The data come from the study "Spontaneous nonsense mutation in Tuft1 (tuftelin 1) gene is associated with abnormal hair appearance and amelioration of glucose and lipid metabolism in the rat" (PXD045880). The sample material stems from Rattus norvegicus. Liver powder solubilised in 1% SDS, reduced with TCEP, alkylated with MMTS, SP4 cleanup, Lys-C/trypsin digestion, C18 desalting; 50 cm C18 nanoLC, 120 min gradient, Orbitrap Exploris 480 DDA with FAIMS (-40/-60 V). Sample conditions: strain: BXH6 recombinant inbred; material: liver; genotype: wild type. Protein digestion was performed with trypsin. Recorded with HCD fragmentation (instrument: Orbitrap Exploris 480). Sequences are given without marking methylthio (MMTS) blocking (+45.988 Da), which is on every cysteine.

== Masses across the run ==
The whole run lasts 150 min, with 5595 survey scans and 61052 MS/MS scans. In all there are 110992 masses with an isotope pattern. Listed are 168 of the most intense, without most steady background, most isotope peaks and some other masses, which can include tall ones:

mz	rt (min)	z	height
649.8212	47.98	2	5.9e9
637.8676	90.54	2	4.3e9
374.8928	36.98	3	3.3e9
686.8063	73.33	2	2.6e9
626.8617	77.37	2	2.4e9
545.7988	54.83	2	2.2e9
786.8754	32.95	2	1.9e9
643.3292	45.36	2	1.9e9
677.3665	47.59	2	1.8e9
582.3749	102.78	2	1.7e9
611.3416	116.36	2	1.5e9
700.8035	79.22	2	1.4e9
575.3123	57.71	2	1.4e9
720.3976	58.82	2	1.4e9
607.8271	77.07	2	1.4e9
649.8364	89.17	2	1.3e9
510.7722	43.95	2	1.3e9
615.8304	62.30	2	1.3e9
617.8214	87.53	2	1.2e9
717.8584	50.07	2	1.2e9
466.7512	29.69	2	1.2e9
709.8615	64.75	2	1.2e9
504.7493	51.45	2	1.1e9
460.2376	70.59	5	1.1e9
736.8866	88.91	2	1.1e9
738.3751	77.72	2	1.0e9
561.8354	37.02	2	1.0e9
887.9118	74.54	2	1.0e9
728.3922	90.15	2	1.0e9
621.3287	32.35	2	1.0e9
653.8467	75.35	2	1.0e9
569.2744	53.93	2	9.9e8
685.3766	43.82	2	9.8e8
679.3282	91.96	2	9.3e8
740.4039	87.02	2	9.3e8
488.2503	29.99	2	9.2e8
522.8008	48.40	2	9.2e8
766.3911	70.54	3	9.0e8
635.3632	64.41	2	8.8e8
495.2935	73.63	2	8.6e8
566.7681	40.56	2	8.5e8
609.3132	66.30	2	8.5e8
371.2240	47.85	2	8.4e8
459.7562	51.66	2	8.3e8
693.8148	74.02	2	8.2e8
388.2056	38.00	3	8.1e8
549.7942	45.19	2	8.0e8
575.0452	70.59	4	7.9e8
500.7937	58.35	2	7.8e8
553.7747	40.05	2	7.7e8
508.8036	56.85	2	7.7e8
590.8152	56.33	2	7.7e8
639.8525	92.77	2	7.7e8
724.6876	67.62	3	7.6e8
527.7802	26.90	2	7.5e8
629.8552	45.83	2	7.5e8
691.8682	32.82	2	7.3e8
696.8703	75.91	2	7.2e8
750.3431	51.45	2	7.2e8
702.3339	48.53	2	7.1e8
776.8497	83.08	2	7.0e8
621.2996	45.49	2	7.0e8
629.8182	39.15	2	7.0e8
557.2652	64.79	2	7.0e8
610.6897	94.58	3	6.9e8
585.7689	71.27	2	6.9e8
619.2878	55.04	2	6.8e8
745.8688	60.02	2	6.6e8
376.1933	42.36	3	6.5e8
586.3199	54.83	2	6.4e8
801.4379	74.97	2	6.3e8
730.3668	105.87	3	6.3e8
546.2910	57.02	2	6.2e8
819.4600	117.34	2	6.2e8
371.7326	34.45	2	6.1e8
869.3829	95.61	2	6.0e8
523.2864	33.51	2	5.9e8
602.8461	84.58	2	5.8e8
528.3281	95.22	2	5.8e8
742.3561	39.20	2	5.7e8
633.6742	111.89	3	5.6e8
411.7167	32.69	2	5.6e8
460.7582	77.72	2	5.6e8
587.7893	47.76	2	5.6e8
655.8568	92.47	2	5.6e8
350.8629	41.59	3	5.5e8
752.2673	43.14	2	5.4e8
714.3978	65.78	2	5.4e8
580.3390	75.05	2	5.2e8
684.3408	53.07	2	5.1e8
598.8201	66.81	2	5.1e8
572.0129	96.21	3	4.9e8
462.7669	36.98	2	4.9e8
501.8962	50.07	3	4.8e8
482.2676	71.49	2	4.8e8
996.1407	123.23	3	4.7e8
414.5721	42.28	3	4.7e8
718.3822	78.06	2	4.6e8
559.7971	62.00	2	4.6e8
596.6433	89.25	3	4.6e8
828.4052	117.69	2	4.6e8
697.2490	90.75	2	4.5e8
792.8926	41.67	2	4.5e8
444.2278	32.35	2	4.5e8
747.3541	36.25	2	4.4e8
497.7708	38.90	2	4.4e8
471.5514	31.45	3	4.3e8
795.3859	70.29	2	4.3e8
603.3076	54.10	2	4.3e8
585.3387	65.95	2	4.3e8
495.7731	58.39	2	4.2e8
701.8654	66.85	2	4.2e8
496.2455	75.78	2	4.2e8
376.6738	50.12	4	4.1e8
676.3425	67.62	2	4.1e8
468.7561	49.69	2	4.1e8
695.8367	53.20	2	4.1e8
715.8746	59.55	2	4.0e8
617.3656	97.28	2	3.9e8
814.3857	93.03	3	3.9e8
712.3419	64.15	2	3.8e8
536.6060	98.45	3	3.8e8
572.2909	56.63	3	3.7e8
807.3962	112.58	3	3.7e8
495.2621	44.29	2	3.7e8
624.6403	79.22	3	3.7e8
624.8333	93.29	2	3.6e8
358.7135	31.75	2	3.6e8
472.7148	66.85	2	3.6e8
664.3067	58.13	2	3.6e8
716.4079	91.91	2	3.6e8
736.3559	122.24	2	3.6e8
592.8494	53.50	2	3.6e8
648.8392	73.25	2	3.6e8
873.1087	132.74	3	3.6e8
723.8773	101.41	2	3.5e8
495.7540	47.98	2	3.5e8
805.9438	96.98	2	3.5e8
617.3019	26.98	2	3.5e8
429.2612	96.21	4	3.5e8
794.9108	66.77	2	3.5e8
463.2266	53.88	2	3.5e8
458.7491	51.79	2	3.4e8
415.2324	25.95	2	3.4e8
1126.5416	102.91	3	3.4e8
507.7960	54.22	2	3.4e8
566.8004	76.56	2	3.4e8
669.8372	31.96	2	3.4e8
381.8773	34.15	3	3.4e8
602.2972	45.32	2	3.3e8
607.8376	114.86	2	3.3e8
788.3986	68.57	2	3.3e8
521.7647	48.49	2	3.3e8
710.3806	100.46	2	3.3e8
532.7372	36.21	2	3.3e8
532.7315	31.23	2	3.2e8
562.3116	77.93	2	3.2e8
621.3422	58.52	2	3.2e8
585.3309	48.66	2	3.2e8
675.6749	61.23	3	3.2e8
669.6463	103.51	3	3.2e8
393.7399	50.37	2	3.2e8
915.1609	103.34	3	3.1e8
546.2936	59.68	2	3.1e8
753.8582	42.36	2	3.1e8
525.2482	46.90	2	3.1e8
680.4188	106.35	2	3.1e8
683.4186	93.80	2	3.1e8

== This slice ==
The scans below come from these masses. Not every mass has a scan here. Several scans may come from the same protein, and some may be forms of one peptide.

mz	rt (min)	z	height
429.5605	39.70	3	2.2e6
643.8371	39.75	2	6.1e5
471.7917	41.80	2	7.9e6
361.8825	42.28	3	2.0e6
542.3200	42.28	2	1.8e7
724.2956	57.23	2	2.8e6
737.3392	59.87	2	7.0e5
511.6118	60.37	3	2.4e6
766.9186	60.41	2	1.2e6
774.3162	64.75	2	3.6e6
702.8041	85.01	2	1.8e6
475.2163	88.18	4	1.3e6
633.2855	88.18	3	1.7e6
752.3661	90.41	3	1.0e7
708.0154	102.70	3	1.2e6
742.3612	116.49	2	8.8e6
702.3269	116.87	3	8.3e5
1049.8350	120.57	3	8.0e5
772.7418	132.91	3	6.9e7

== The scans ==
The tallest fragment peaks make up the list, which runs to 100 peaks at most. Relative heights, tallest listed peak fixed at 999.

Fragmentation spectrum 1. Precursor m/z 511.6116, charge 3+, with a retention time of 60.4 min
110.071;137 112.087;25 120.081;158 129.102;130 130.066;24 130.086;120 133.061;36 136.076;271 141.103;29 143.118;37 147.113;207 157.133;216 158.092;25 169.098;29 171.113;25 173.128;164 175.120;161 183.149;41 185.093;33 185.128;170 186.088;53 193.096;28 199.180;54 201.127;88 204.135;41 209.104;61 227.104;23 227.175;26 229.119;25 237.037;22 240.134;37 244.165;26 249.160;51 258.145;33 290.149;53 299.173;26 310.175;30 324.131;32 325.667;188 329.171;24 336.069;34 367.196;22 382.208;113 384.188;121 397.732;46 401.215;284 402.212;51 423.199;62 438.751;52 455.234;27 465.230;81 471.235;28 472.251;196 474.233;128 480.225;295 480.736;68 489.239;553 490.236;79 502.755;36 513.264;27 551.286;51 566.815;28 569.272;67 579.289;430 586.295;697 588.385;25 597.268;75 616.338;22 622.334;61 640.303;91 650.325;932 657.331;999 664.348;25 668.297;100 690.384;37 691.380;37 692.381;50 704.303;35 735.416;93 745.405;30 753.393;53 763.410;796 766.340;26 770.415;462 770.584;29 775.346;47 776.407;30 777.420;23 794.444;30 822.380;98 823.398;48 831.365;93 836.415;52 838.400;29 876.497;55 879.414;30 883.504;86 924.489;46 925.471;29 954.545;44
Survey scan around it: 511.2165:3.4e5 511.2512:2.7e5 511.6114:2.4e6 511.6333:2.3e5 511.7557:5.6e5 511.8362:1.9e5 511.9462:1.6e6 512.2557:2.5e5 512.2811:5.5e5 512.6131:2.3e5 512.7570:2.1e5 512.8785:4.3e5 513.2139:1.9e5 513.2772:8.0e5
Marked peaks: y1 +R (175.120) | y3 +PE (401.215) | y4 +A (472.251) | y5 +N (586.295) | y6 +A (657.331) | y6²⁺ (329.171) | y7 +L (770.415) | y8 +L (883.504) | y9 +A (954.545) | b2 +HA (209.104) | b3 +D (324.131) | b4 +V (423.199) | b5 +G (480.225) | b6 +V (579.289) | b6²⁺ (290.149) | b7 +A (650.325) | b7²⁺ (325.667) | b8 +L (763.410) | b8²⁺ (382.208) | b9 +L (876.497) | b9²⁺ (438.751) | b12²⁺ +ANA (566.815) | y1-NH3 (158.092) | y3-NH3 (384.188) | y5-NH3 (569.272) | y6-NH3 (640.303) | y7-NH3 (753.393) | b8-H2O (745.405) | a7 (622.334) | a8 (735.416) | internal-AP-CO (141.103) | internal-VA-CO (143.118) | internal-AL-CO (157.133) | internal-AP (169.098) | internal-VA (171.113) | internal-AL (185.128) | internal-AN (186.088) | internal-LL-CO (199.180) | internal-PE (227.104) | internal-LL (227.175) | internal-LAN (299.173) | imm. H (110.071) | imm. R-NH3 (112.087)
Call: HADVGVALLANAPER [99%]

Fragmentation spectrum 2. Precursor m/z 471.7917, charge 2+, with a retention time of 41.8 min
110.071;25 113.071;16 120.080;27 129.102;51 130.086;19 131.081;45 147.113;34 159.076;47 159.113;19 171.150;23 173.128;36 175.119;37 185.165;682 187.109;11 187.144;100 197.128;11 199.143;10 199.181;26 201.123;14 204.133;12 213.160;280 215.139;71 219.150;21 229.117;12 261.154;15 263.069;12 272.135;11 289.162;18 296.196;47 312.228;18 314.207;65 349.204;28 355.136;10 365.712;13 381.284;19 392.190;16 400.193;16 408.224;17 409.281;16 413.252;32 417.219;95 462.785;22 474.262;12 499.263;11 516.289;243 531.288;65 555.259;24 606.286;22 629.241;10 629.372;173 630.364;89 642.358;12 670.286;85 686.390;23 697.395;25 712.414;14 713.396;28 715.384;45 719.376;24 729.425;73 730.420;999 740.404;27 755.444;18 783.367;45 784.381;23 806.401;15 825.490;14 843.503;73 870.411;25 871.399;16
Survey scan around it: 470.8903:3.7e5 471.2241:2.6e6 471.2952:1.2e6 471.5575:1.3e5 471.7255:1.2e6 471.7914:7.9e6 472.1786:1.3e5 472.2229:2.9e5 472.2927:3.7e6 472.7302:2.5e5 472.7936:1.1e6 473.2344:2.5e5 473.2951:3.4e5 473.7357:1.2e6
Marked peaks: y1 +R (175.119) | y2 +N (289.162) | y3 +Q (417.219) | y4 +V (516.289) | y5 +L (629.372) | y6 +T (730.420) | y6²⁺ (365.712) | y7 +I (843.503) | b2 +VI (213.160) | b3 +T (314.207) | y2-NH3 (272.135) | y3-NH3 (400.193) | y4-NH3 (499.263) | y6-H2O (712.414) | y6-NH3 (713.396) | y7-H2O (825.490) | y7-H2O²⁺ (413.252) | b3-H2O (296.196) | b4-H2O (409.281) | a2 (185.165) | precursor-H2O²⁺ (462.785) | internal-IT-CO (187.144) | internal-IT-H2O (197.128) | internal-IT (215.139)
Call: VITLVQNR [99%]
Looks chimeric with: ASLDM[Oxidation]FNK [z=2] - y1 (147.113) | b2 (159.076) | y2 (261.154) | y3 (408.224) | y4 (555.259) | y5 (670.286) | y6 (783.367)

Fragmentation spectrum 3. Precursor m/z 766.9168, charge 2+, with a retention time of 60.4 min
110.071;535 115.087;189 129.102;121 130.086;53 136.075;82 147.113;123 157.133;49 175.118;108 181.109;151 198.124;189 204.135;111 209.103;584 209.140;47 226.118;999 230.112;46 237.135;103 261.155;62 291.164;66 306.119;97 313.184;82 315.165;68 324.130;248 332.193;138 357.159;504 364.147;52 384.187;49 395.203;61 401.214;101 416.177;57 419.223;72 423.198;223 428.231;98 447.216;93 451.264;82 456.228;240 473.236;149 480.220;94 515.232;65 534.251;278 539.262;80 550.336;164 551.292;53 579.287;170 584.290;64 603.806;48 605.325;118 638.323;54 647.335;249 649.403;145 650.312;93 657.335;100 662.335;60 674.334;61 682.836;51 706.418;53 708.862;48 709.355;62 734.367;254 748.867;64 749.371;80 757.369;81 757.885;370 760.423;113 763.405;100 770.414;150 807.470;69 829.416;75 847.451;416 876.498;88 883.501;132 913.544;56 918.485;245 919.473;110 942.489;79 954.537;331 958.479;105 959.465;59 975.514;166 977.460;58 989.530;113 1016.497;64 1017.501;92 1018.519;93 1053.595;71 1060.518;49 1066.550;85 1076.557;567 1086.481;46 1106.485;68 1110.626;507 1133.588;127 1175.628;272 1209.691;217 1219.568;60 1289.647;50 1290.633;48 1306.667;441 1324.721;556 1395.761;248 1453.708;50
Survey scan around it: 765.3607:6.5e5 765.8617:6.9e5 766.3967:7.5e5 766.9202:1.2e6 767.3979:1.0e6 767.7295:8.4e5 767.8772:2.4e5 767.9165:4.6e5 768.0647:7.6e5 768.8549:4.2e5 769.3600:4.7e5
The same neutral mass as scan 1, in a different charge state and at about the same time. Recurring here: that scan's b8, b9, y1, y3, y6, y7, y8 and y9.
Marked peaks: y1 +R (175.118) | y3 +PE (401.214) | y6 +ANA (657.335) | y7 +L (770.414) | y8 +L (883.501) | y9 +A (954.537) | y10 +V (1053.595) | y11 +G (1110.626) | y12 +V (1209.691) | y13 +D (1324.721) | y14 +A (1395.761) | b2 +HA (209.103) | b3 +D (324.130) | b4 +V (423.198) | b5 +G (480.220) | b6 +V (579.287) | b8 +AL (763.405) | b9 +L (876.498) | y3-NH3 (384.187) | b3-H2O (306.119) | a2 (181.109) | a4 (395.203) | a6 (551.292) | imm. H (110.071)
Call: HADVGVALLANAPER [99%]

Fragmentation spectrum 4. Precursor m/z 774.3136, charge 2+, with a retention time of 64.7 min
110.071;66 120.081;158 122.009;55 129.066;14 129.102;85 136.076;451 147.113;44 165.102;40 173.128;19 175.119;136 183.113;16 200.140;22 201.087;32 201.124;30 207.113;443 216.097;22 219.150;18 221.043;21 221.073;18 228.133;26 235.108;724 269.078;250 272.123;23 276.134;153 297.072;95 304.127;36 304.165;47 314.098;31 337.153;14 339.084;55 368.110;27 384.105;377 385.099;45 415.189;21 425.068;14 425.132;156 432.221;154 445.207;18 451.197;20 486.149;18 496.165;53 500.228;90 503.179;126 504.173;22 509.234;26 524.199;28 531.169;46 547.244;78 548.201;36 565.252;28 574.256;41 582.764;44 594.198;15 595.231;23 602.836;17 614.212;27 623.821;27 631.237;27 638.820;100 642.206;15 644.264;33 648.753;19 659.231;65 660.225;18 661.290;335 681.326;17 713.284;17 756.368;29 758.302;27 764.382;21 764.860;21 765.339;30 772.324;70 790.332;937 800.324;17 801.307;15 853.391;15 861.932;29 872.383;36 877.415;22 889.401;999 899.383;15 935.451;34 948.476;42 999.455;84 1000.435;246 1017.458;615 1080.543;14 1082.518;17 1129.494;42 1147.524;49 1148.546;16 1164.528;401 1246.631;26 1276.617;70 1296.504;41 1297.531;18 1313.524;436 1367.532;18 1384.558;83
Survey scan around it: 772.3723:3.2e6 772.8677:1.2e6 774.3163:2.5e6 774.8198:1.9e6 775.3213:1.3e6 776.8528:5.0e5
Marked peaks: y1 +R (175.119) | y2 +E (304.165) | y3 +Q (432.221) | y4 +D (547.244) | y5 +N (661.290) | y6 +E (790.332) | y7 +V (889.401) | y7²⁺ (445.207) | y8 +Q (1017.458) | y8²⁺ (509.234) | y9 +F (1164.528) | y9²⁺ (582.764) | y10 +C (1313.524) | y11 +A (1384.558) | b2 +YA (235.108) | b3 +C (384.105) | b4 +F (531.169) | b5 +Q (659.231) | b6 +V (758.302) | y3-NH3 (415.189) | y5-NH3 (644.264) | y6-H2O (772.324) | y7-NH3 (872.383) | y8-H2O (999.455) | y8-NH3 (1000.435) | y8-H2O²⁺ (500.228) | y9-NH3²⁺ (574.256) | y10-NH3 (1296.504) | y10-NH3²⁺ (648.753) | y11-NH3 (1367.532) | b5-NH3 (642.206) | a2 (207.113) | a4 (503.179) | a5 (631.237) | internal-QV-CO (200.140) | internal-AC (221.043) | internal-QV (228.133) | internal-CF-CO (269.078) | internal-FQ (276.134) | internal-CF (297.072) | internal-ACF (368.110) | internal-CFQ (425.132) | internal-ACFQ (496.165) | internal-CFQV (524.199) | imm. F (120.081) | imm. Y (136.076)
Call: YACFQVENDQER [99%]
Looks chimeric with: AEAEAQAEELSFPR [z=2] - b2 (201.087) | b3 (272.123) | y8 (948.476) | b11 (1129.494) | y11 (1276.617)

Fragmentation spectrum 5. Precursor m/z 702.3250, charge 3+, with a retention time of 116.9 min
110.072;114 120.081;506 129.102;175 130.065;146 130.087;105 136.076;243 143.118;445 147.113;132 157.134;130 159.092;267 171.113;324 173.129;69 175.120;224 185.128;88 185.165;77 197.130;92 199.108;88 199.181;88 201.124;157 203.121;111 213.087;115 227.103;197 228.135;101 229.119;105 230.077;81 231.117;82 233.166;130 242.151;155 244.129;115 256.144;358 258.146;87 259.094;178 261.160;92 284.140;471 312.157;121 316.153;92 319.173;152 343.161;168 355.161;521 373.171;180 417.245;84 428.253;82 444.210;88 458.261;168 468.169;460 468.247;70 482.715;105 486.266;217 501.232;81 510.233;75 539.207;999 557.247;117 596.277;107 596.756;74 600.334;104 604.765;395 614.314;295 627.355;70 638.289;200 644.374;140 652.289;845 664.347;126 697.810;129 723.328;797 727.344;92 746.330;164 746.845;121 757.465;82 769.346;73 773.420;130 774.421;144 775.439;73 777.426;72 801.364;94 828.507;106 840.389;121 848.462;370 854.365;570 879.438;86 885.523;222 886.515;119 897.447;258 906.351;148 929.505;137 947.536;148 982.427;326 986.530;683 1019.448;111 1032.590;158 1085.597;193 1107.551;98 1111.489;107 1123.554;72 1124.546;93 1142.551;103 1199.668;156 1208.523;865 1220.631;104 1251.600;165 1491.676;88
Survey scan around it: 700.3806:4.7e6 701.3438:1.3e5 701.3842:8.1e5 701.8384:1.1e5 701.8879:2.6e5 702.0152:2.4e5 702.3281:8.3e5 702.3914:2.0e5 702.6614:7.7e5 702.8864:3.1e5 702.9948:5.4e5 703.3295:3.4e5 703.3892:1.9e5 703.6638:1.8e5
Marked peaks: y1 +R (175.120) | y3 +GS (319.173) | y4 +C (468.169) | y5 +A (539.207) | y6 +I (652.289) | y7 +A (723.328) | y8 +M (854.365) | y9 +Q (982.427) | y11 +PE (1208.523) | y11²⁺ (604.765) | y12²⁺ +W (697.810) | y13²⁺ +P (746.330) | b2 +GL (171.113) | b3 +S (258.146) | b4 +D (373.171) | b6 +LQ (614.314) | b8 +PW (897.447) | b10 +PE (1123.554) | b11 +Q (1251.600) | y9-H2O²⁺ (482.715) | y14-H2O²⁺ (801.364) | b4-H2O (355.161) | b5-H2O (468.247) | b8-H2O (879.438) | a2 (143.118) | internal-AI-CO (157.134) | internal-LS-CO (173.129) | internal-AI (185.128) | internal-PE-CO (199.108) | internal-LS (201.124) | internal-PE (227.103) | internal-DL (229.119) | internal-LQ (242.151) | internal-PW-CO (256.144) | internal-PW (284.140) | internal-LSD (316.153) | internal-SDLQ (444.210) | internal-PWPE (510.233) | internal-PWPEQ (638.289) | imm. W (159.092)
Call: GLSDLQPWPEQMAIACGSR [99%]

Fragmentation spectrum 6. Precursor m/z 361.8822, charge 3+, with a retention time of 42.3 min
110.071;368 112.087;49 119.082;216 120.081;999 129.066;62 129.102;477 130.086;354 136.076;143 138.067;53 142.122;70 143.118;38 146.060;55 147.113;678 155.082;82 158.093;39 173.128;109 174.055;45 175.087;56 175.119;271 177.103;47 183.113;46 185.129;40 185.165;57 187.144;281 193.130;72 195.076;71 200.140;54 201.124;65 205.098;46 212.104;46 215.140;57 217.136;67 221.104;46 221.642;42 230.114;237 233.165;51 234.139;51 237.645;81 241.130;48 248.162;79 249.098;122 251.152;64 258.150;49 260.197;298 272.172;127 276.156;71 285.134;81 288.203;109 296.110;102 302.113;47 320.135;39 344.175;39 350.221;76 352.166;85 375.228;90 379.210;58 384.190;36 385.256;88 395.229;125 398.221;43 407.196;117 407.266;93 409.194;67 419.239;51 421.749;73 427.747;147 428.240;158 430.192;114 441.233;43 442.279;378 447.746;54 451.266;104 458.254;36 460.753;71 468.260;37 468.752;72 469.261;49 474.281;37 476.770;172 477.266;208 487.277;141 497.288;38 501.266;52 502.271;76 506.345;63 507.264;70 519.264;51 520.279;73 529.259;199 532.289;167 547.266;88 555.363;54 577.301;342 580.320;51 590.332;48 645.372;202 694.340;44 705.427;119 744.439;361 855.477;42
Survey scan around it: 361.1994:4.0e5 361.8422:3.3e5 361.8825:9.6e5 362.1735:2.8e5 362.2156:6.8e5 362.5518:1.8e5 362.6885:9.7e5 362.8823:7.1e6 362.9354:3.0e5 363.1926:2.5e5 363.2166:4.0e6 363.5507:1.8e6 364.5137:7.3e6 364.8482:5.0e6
Marked peaks: y1 +R (175.119) | y2 +L (288.203) | y3 +P (385.256) | y3²⁺ (193.130) | y4 +G (442.279) | y4²⁺ (221.642) | y5 +L (555.363) | b4 (430.192) | b5 +V (529.259) | y1-NH3 (158.093) | y8-NH3²⁺ (441.233) | y9-H2O²⁺ (469.261) | a5 (501.266) | imm. R-NH3 (112.087)
Call: KGEDVLGPLR [90%]

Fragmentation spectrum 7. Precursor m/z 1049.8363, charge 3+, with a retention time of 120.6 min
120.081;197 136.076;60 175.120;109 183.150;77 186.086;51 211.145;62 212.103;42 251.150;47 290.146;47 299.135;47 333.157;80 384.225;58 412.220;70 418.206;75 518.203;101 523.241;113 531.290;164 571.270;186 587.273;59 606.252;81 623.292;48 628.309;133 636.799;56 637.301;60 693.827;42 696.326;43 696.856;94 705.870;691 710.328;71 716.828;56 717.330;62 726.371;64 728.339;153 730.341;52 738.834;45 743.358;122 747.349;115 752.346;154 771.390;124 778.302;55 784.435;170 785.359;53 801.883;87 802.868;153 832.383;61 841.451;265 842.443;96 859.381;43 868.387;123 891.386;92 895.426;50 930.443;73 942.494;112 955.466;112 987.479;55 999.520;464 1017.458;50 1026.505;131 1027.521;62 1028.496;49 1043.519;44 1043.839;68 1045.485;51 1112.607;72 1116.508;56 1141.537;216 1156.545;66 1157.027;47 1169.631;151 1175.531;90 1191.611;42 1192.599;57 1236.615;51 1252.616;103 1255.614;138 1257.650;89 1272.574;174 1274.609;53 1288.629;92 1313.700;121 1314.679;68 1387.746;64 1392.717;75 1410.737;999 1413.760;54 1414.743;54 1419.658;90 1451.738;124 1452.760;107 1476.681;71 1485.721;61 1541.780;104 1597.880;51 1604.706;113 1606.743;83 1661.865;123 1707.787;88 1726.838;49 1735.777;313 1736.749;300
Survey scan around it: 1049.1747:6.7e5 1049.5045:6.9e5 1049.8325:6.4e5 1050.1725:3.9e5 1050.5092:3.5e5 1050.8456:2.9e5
Marked peaks: y1 +R (175.120) | y5 (606.252) | y7 +GD (778.302) | y8 +I (891.386) | y12 (1288.629) | b12²⁺ (716.828) | b13²⁺ +A (752.346) | b14²⁺ +V (801.883) | b16²⁺ +WA (930.443) | precursor-H2O³⁺ (1043.839) | b12²⁺ M+1 (717.330)
Call: LLHSPHQNVCEQAVWALGNIIGDGPQCR [90%]

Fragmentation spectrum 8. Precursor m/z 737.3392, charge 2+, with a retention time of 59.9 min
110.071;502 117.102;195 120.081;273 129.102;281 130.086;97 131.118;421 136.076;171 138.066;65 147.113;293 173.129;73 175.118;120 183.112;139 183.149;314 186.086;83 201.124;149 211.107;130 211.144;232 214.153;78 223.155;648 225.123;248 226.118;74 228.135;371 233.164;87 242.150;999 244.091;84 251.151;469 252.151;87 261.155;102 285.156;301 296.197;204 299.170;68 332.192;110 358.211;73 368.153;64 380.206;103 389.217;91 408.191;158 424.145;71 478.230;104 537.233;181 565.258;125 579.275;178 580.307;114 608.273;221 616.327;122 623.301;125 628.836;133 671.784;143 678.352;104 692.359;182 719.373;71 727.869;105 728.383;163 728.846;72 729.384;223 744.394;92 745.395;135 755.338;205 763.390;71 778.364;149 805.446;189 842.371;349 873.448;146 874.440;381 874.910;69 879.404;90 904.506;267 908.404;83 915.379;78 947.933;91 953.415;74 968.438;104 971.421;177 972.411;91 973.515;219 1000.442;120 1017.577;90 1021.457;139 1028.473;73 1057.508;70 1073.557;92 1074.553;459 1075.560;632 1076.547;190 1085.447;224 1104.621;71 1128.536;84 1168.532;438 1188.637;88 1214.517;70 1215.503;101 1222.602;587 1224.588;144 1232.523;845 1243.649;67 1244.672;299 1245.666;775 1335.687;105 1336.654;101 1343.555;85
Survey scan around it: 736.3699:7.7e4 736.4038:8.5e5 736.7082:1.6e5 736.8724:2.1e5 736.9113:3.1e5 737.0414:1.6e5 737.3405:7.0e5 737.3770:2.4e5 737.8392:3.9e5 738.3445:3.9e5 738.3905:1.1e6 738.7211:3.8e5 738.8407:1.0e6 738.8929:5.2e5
Marked peaks: y1 +K (147.113) | y2 +N (261.155) | y3 +M[Oxidation] (408.191) | y4 +E (537.233) | y5 +A (608.273) | y6 +F (755.338) | y7 +S (842.371) | y8 +E (971.421) | y9 +N (1085.447) | y10 +F (1232.523) | b2 +IQ (242.150) | b3 +F (389.217) | y1-H2O (129.102) | y1-NH3 (130.086) | y9-CH4SO (1021.457) | y10-CH4SO (1168.532) | y10-H2O (1214.517) | y10-NH3 (1215.503) | y11-NH3 (1343.555) | y11-H2O²⁺ (671.784) | b2-NH3 (225.123) | a2 (214.153) | imm. F (120.081)
Call: IQFNESFAEM[Oxidation]NK [99%]

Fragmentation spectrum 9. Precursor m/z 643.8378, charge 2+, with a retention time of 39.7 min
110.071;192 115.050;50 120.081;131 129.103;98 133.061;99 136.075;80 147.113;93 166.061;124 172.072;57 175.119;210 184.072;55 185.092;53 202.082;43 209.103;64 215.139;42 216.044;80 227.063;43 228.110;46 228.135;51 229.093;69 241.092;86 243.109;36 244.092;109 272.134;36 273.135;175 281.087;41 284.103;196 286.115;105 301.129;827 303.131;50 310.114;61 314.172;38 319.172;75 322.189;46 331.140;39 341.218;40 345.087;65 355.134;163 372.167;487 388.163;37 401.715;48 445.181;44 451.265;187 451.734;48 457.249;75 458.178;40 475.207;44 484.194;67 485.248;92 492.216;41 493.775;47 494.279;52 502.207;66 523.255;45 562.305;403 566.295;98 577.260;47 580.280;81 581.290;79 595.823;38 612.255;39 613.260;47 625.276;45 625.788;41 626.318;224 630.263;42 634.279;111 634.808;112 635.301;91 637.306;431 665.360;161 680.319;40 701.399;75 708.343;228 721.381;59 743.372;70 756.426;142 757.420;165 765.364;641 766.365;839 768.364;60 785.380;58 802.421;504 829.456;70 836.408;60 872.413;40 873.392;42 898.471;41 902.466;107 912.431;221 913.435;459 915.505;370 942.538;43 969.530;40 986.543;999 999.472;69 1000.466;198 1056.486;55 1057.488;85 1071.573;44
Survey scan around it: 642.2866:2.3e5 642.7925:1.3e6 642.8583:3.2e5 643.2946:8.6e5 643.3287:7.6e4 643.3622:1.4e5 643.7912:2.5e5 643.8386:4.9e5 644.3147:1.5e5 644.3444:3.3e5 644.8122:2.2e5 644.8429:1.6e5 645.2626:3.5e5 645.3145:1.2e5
Marked peaks: y1 +R (175.119) | y3 +IY (451.265) | y4 +D (566.295) | y5 +V (665.360) | y6 +H (802.421) | y6²⁺ (401.715) | y7 +I (915.505) | y8 +A (986.543) | y8²⁺ (493.775) | y9²⁺ +H (562.305) | b2 +YH (301.129) | b3 +A (372.167) | b4 +I (485.248) | b6 +HV (721.381) | b7 +D (836.408) | y7-NH3 (898.471) | a2 (273.135) | internal-HAI (322.189) | imm. H (110.071) | imm. Y (136.075) | y8²⁺ M+1 (494.279)
Call: YHAIHVDIYR [99%]

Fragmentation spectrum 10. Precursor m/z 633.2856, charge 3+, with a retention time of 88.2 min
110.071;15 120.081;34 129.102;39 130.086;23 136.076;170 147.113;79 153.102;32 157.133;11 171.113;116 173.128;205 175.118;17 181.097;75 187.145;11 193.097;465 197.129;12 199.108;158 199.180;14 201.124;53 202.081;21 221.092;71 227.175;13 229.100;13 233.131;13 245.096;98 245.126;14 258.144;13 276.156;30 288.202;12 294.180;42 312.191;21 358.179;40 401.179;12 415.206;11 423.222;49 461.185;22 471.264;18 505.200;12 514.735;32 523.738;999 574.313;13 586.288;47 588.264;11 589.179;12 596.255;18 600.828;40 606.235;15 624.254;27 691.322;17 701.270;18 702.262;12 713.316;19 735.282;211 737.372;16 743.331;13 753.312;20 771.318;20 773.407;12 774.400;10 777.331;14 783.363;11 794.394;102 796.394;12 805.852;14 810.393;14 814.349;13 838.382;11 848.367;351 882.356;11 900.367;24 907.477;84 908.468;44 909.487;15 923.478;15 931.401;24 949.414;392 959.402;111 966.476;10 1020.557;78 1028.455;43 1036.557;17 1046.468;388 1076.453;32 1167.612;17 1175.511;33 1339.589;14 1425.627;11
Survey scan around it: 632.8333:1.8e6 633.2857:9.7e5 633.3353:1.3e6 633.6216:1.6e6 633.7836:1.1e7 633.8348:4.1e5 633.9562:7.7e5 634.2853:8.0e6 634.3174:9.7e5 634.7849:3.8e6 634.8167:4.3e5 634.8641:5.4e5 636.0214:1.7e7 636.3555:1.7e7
Marked peaks: y1 +K (147.113) | y3 +MH (415.206) | y5 +CH (701.270) | y6 +L (814.349) | y8 +DF (1076.453) | y9 +V (1175.511) | y9²⁺ (588.264) | y11 +SY (1425.627) | y11²⁺ (713.316) | y13²⁺ +GA (777.331) | y14²⁺ +G (805.852) | b2 +SL (201.124) | y1-H2O (129.102) | y1-NH3 (130.086) | a2 (173.128) | imm. H (110.071) | imm. F (120.081) | imm. Y (136.076)
Call: SLSGGASYVDFLCHMHK [90%]
Looks chimeric with: GYPTICYFEK [z=2] - b2 (221.092) | y2 (276.156) | y3 (423.222) | y4 (586.288) | y5 (735.282) | y6 (848.367) | y7 (949.414) | y8 (1046.468)

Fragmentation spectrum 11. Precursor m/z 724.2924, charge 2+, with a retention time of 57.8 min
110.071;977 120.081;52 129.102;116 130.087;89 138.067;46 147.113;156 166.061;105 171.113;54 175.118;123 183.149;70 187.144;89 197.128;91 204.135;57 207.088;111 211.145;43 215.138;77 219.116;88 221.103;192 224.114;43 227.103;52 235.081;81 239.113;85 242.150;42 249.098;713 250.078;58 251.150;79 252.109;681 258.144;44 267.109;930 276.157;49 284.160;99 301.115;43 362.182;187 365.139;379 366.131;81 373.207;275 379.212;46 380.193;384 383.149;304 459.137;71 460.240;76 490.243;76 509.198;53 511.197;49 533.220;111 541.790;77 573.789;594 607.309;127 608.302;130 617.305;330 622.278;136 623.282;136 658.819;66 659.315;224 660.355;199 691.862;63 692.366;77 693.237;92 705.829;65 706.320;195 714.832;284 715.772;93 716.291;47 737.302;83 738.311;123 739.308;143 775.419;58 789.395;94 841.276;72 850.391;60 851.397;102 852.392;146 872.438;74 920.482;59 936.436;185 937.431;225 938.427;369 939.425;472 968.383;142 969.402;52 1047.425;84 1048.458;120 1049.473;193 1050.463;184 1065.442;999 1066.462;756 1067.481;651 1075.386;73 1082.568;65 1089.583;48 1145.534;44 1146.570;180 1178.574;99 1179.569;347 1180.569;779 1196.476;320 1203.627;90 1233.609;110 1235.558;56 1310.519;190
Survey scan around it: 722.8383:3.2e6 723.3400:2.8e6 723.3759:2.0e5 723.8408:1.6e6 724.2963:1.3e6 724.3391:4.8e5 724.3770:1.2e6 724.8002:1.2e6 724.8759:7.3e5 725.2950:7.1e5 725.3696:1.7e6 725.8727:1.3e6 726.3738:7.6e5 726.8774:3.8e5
Marked peaks: y1 +K (147.113) | y2 +E (276.157) | y3 +P (373.207) | y4 +S (460.240) | y5 +F (607.309) | y8 +PCD (968.383) | y9 +P (1065.442) | y9²⁺ (533.220) | y10 +M (1196.476) | y11 +N (1310.519) | b2 +HN (252.109) | b3 +M (383.149) | b7 (841.276) | b9 +FS (1075.386) | y1-H2O (129.102) | y1-NH3 (130.087) | y2-H2O (258.144) | y9-H2O (1047.425) | b2-NH3 (235.081) | b3-H2O (365.139) | a2 (224.114) | precursor-NH3²⁺ (715.772) | internal-PPCD (459.137) | internal-PPCDFS (693.237) | imm. H (110.071) | imm. F (120.081)
Call: HNMPPCDFSPEK [99%]
Looks chimeric with: EHLQSLDINCAR [z=2] - y1 (175.118) | b2 (267.109) | b3 (380.193) | y4 (509.198) | y5 (622.278) | y6 (737.302) | y7 (850.391)

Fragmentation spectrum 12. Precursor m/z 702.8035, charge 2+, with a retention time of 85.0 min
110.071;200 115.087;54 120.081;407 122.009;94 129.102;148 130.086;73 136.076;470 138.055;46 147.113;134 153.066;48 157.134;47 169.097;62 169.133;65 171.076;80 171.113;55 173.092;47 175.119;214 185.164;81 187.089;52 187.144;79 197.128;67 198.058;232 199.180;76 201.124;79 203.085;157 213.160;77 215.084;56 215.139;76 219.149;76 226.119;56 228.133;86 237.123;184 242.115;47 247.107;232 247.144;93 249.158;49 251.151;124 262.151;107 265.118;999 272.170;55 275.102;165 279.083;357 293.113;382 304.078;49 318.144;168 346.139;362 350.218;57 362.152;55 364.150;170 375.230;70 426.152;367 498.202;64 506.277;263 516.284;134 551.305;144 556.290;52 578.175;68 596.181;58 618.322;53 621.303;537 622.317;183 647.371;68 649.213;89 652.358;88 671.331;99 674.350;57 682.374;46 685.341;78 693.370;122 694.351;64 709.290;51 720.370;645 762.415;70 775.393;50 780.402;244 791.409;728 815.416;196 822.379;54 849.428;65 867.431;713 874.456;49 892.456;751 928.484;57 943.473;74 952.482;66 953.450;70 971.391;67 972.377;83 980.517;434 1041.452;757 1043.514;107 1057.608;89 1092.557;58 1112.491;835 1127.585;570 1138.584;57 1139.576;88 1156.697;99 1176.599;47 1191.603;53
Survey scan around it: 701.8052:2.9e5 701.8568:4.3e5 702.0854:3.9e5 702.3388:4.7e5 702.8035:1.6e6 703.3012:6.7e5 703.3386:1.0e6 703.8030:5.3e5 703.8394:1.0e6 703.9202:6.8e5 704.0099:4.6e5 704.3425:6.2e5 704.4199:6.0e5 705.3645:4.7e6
Marked peaks: y1 +R (175.119) | y2 +S (262.151) | y4 +MI (506.277) | y5 +D (621.303) | y6 +V (720.370) | y7 +A (791.409) | y8 +T (892.456) | y9 +C (1041.452) | y10 +A (1112.491) | b2 +EY (293.113) | b3 +A (364.150) | b2-H2O (275.102) | b3-H2O (346.139) | b5-H2O (596.181) | a2 (265.118) | internal-AV (171.113) | internal-TA (173.092) | internal-IS (201.124) | imm. Y (136.076)
Call: EYACTAVDMISR [99%]
Looks chimeric with: M[Oxidation]MFLSSATAFQR [z=2] - b2 (279.083) | b3 (426.152) | y6 (693.370) | y7 (780.402) | y8 (867.431) | y9 (980.517) | y10 (1127.585)

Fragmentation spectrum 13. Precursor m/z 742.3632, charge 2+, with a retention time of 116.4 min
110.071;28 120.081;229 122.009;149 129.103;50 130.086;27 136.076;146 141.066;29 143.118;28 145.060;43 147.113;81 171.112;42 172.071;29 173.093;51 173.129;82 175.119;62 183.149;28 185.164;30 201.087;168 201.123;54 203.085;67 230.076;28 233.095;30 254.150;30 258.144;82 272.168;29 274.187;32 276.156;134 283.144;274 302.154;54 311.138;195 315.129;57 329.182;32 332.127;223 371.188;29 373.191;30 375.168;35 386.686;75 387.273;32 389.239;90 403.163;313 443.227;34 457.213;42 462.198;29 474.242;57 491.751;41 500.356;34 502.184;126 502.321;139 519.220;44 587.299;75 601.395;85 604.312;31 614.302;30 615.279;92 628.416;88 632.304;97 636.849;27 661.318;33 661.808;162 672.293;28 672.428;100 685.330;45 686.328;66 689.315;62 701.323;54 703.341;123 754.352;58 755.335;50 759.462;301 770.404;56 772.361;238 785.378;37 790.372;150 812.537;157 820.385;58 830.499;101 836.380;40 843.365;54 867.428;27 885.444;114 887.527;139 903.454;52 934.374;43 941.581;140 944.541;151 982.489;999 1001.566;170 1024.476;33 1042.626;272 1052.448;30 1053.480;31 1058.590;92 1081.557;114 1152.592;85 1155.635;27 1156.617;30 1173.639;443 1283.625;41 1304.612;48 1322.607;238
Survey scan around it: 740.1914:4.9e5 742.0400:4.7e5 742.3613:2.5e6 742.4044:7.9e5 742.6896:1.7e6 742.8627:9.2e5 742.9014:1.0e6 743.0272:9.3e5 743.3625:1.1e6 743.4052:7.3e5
Marked peaks: y1 +K (147.113) | y6 (770.404) | y7 +D (885.444) | y7²⁺ (443.227) | y8 +P (982.489) | y8²⁺ (491.751) | y9 +V (1081.557) | y10 +A (1152.592) | y11 +M (1283.625) | b2 +AE (201.087) | b3 +M (332.127) | b4 +A (403.163) | y1-H2O (129.103) | y1-NH3 (130.086) | y7-H2O (867.428) | b8-H2O (843.365) | a2 (173.093) | a4 (375.168) | internal-MAV (302.154) | internal-PDFSEL (689.315) | imm. F (120.081)
Call: AEMAVPDFSELFK [99%]
Looks chimeric with: FYMTEAIQLIVR [z=2] - y1 (175.119) | y2 (274.187) | b2 (311.138) | y3 (387.273) | y4 (500.356) | y5 (628.416) | y7 (812.537) | y8 (941.581) | y9 (1042.626)

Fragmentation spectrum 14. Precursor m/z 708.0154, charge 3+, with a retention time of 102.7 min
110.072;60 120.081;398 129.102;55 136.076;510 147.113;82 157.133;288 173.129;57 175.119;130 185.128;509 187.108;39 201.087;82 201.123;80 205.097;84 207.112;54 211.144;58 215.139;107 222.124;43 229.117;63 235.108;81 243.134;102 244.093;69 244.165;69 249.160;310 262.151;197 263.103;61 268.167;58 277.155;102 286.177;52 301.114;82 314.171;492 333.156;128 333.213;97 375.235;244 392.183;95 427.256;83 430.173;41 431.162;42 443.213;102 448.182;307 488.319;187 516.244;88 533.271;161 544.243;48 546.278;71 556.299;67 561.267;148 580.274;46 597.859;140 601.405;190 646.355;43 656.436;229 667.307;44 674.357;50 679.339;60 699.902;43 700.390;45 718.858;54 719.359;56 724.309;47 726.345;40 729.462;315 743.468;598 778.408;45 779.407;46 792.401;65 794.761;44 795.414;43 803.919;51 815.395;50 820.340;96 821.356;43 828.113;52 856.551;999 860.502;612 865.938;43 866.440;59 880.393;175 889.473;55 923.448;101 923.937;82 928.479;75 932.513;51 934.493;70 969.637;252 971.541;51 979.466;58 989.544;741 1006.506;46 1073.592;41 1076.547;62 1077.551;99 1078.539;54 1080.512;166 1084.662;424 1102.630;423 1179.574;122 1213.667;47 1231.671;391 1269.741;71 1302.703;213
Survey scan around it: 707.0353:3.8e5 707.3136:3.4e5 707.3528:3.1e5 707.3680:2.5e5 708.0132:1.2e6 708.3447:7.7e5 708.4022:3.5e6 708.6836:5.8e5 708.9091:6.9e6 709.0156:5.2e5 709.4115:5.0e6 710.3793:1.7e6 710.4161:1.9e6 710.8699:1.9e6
Marked peaks: y1 +K (147.113) | y2 +P (244.165) | y6 (724.309) | y8 +GV (880.393) | y9 +V (979.466) | y10 +T (1080.512) | y11 +V (1179.574) | y14²⁺ +SGI (718.858) | y15²⁺ +F (792.401) | y16²⁺ +F (865.938) | y17²⁺ +D (923.448) | b2 +YL (277.155) | b3 +D (392.183) | y1-H2O (129.102) | a2 (249.160) | imm. H (110.072) | imm. F (120.081) | imm. Y (136.076) | y14²⁺ M+1 (719.359) | y16²⁺ M+1 (866.440)
Call: YLDFFSGIVTVGVGHCHPK [99%]
Looks chimeric with: IAELEMQLLLSR [z=2] - y1 (175.119) | b2 (185.128) | y2 (262.151) | b3 (314.171) | y3 (375.235) | b4 (427.256) | y4 (488.319) | b5 (556.299) | y5 (601.405) | y6 (729.462) | b7 (815.395) | y7 (860.502) | b8 (928.479) | y8 (989.544) | y9 (1102.630) | y10 (1231.671)

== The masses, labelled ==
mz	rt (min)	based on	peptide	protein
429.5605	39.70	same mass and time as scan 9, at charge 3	YHAIHVDIYR	Mars1
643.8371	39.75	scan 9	YHAIHVDIYR	Mars1
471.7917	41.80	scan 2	VITLVQNR	Alg5
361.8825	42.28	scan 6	KGEDVLGPLR	Mars1
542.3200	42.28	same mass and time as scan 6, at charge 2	KGEDVLGPLR	Mars1
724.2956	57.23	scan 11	HNMPPCDFSPEK	Agxt2
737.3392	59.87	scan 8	IQFNESFAEM[Oxidation]NK	Cox4i1
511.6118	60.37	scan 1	HADVGVALLANAPER	Atp13a1
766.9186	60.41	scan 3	HADVGVALLANAPER	Atp13a1
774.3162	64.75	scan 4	YACFQVENDQER	Sec24c
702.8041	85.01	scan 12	EYACTAVDMISR	Gpd2
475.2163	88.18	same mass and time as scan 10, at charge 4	SLSGGASYVDFLCHMHK	Sec24c
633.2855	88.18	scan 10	SLSGGASYVDFLCHMHK	Sec24c
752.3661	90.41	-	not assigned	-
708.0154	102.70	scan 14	YLDFFSGIVTVGVGHCHPK	Agxt2
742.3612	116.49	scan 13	AEMAVPDFSELFK	Atp13a1
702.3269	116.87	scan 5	GLSDLQPWPEQMAIACGSR	Alg5
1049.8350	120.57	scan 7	LLHSPHQNVCEQAVWALGNIIGDGPQCR	Kpna4
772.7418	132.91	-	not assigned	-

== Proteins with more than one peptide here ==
- Scans 1, 3 and 13: 2 peptides of Endoplasmic reticulum transmembrane helix translocase (Atp13a1, A6KAB6). These scans cover residues 221-233 and 868-882 of its 1197 residues.
- Scans 2 and 5: 2 peptides of Dolichyl-phosphate beta-glucosyltransferase (Alg5, A6JVD5). These scans cover residues 134-141 and 179-197 of its 324 residues.
- Scans 4 and 10: 2 peptides of SEC24 homolog C, COPII coat complex component (Sec24c, A0A0G2K626). These scans cover residues 747-758 and 1095-1111 of its 1118 residues.
- Scans 6 and 9: 2 peptides of Methionine--tRNA ligase, cytoplasmic (Mars1, D3Z941). These scans cover residues 109-118 and 338-347 of its 979 residues.
- Scans 11 and 14: 2 peptides of Alanine--glyoxylate aminotransferase 2, mitochondrial (Agxt2, Q64565). These scans cover residues 44-55 and 102-120 of its 512 residues.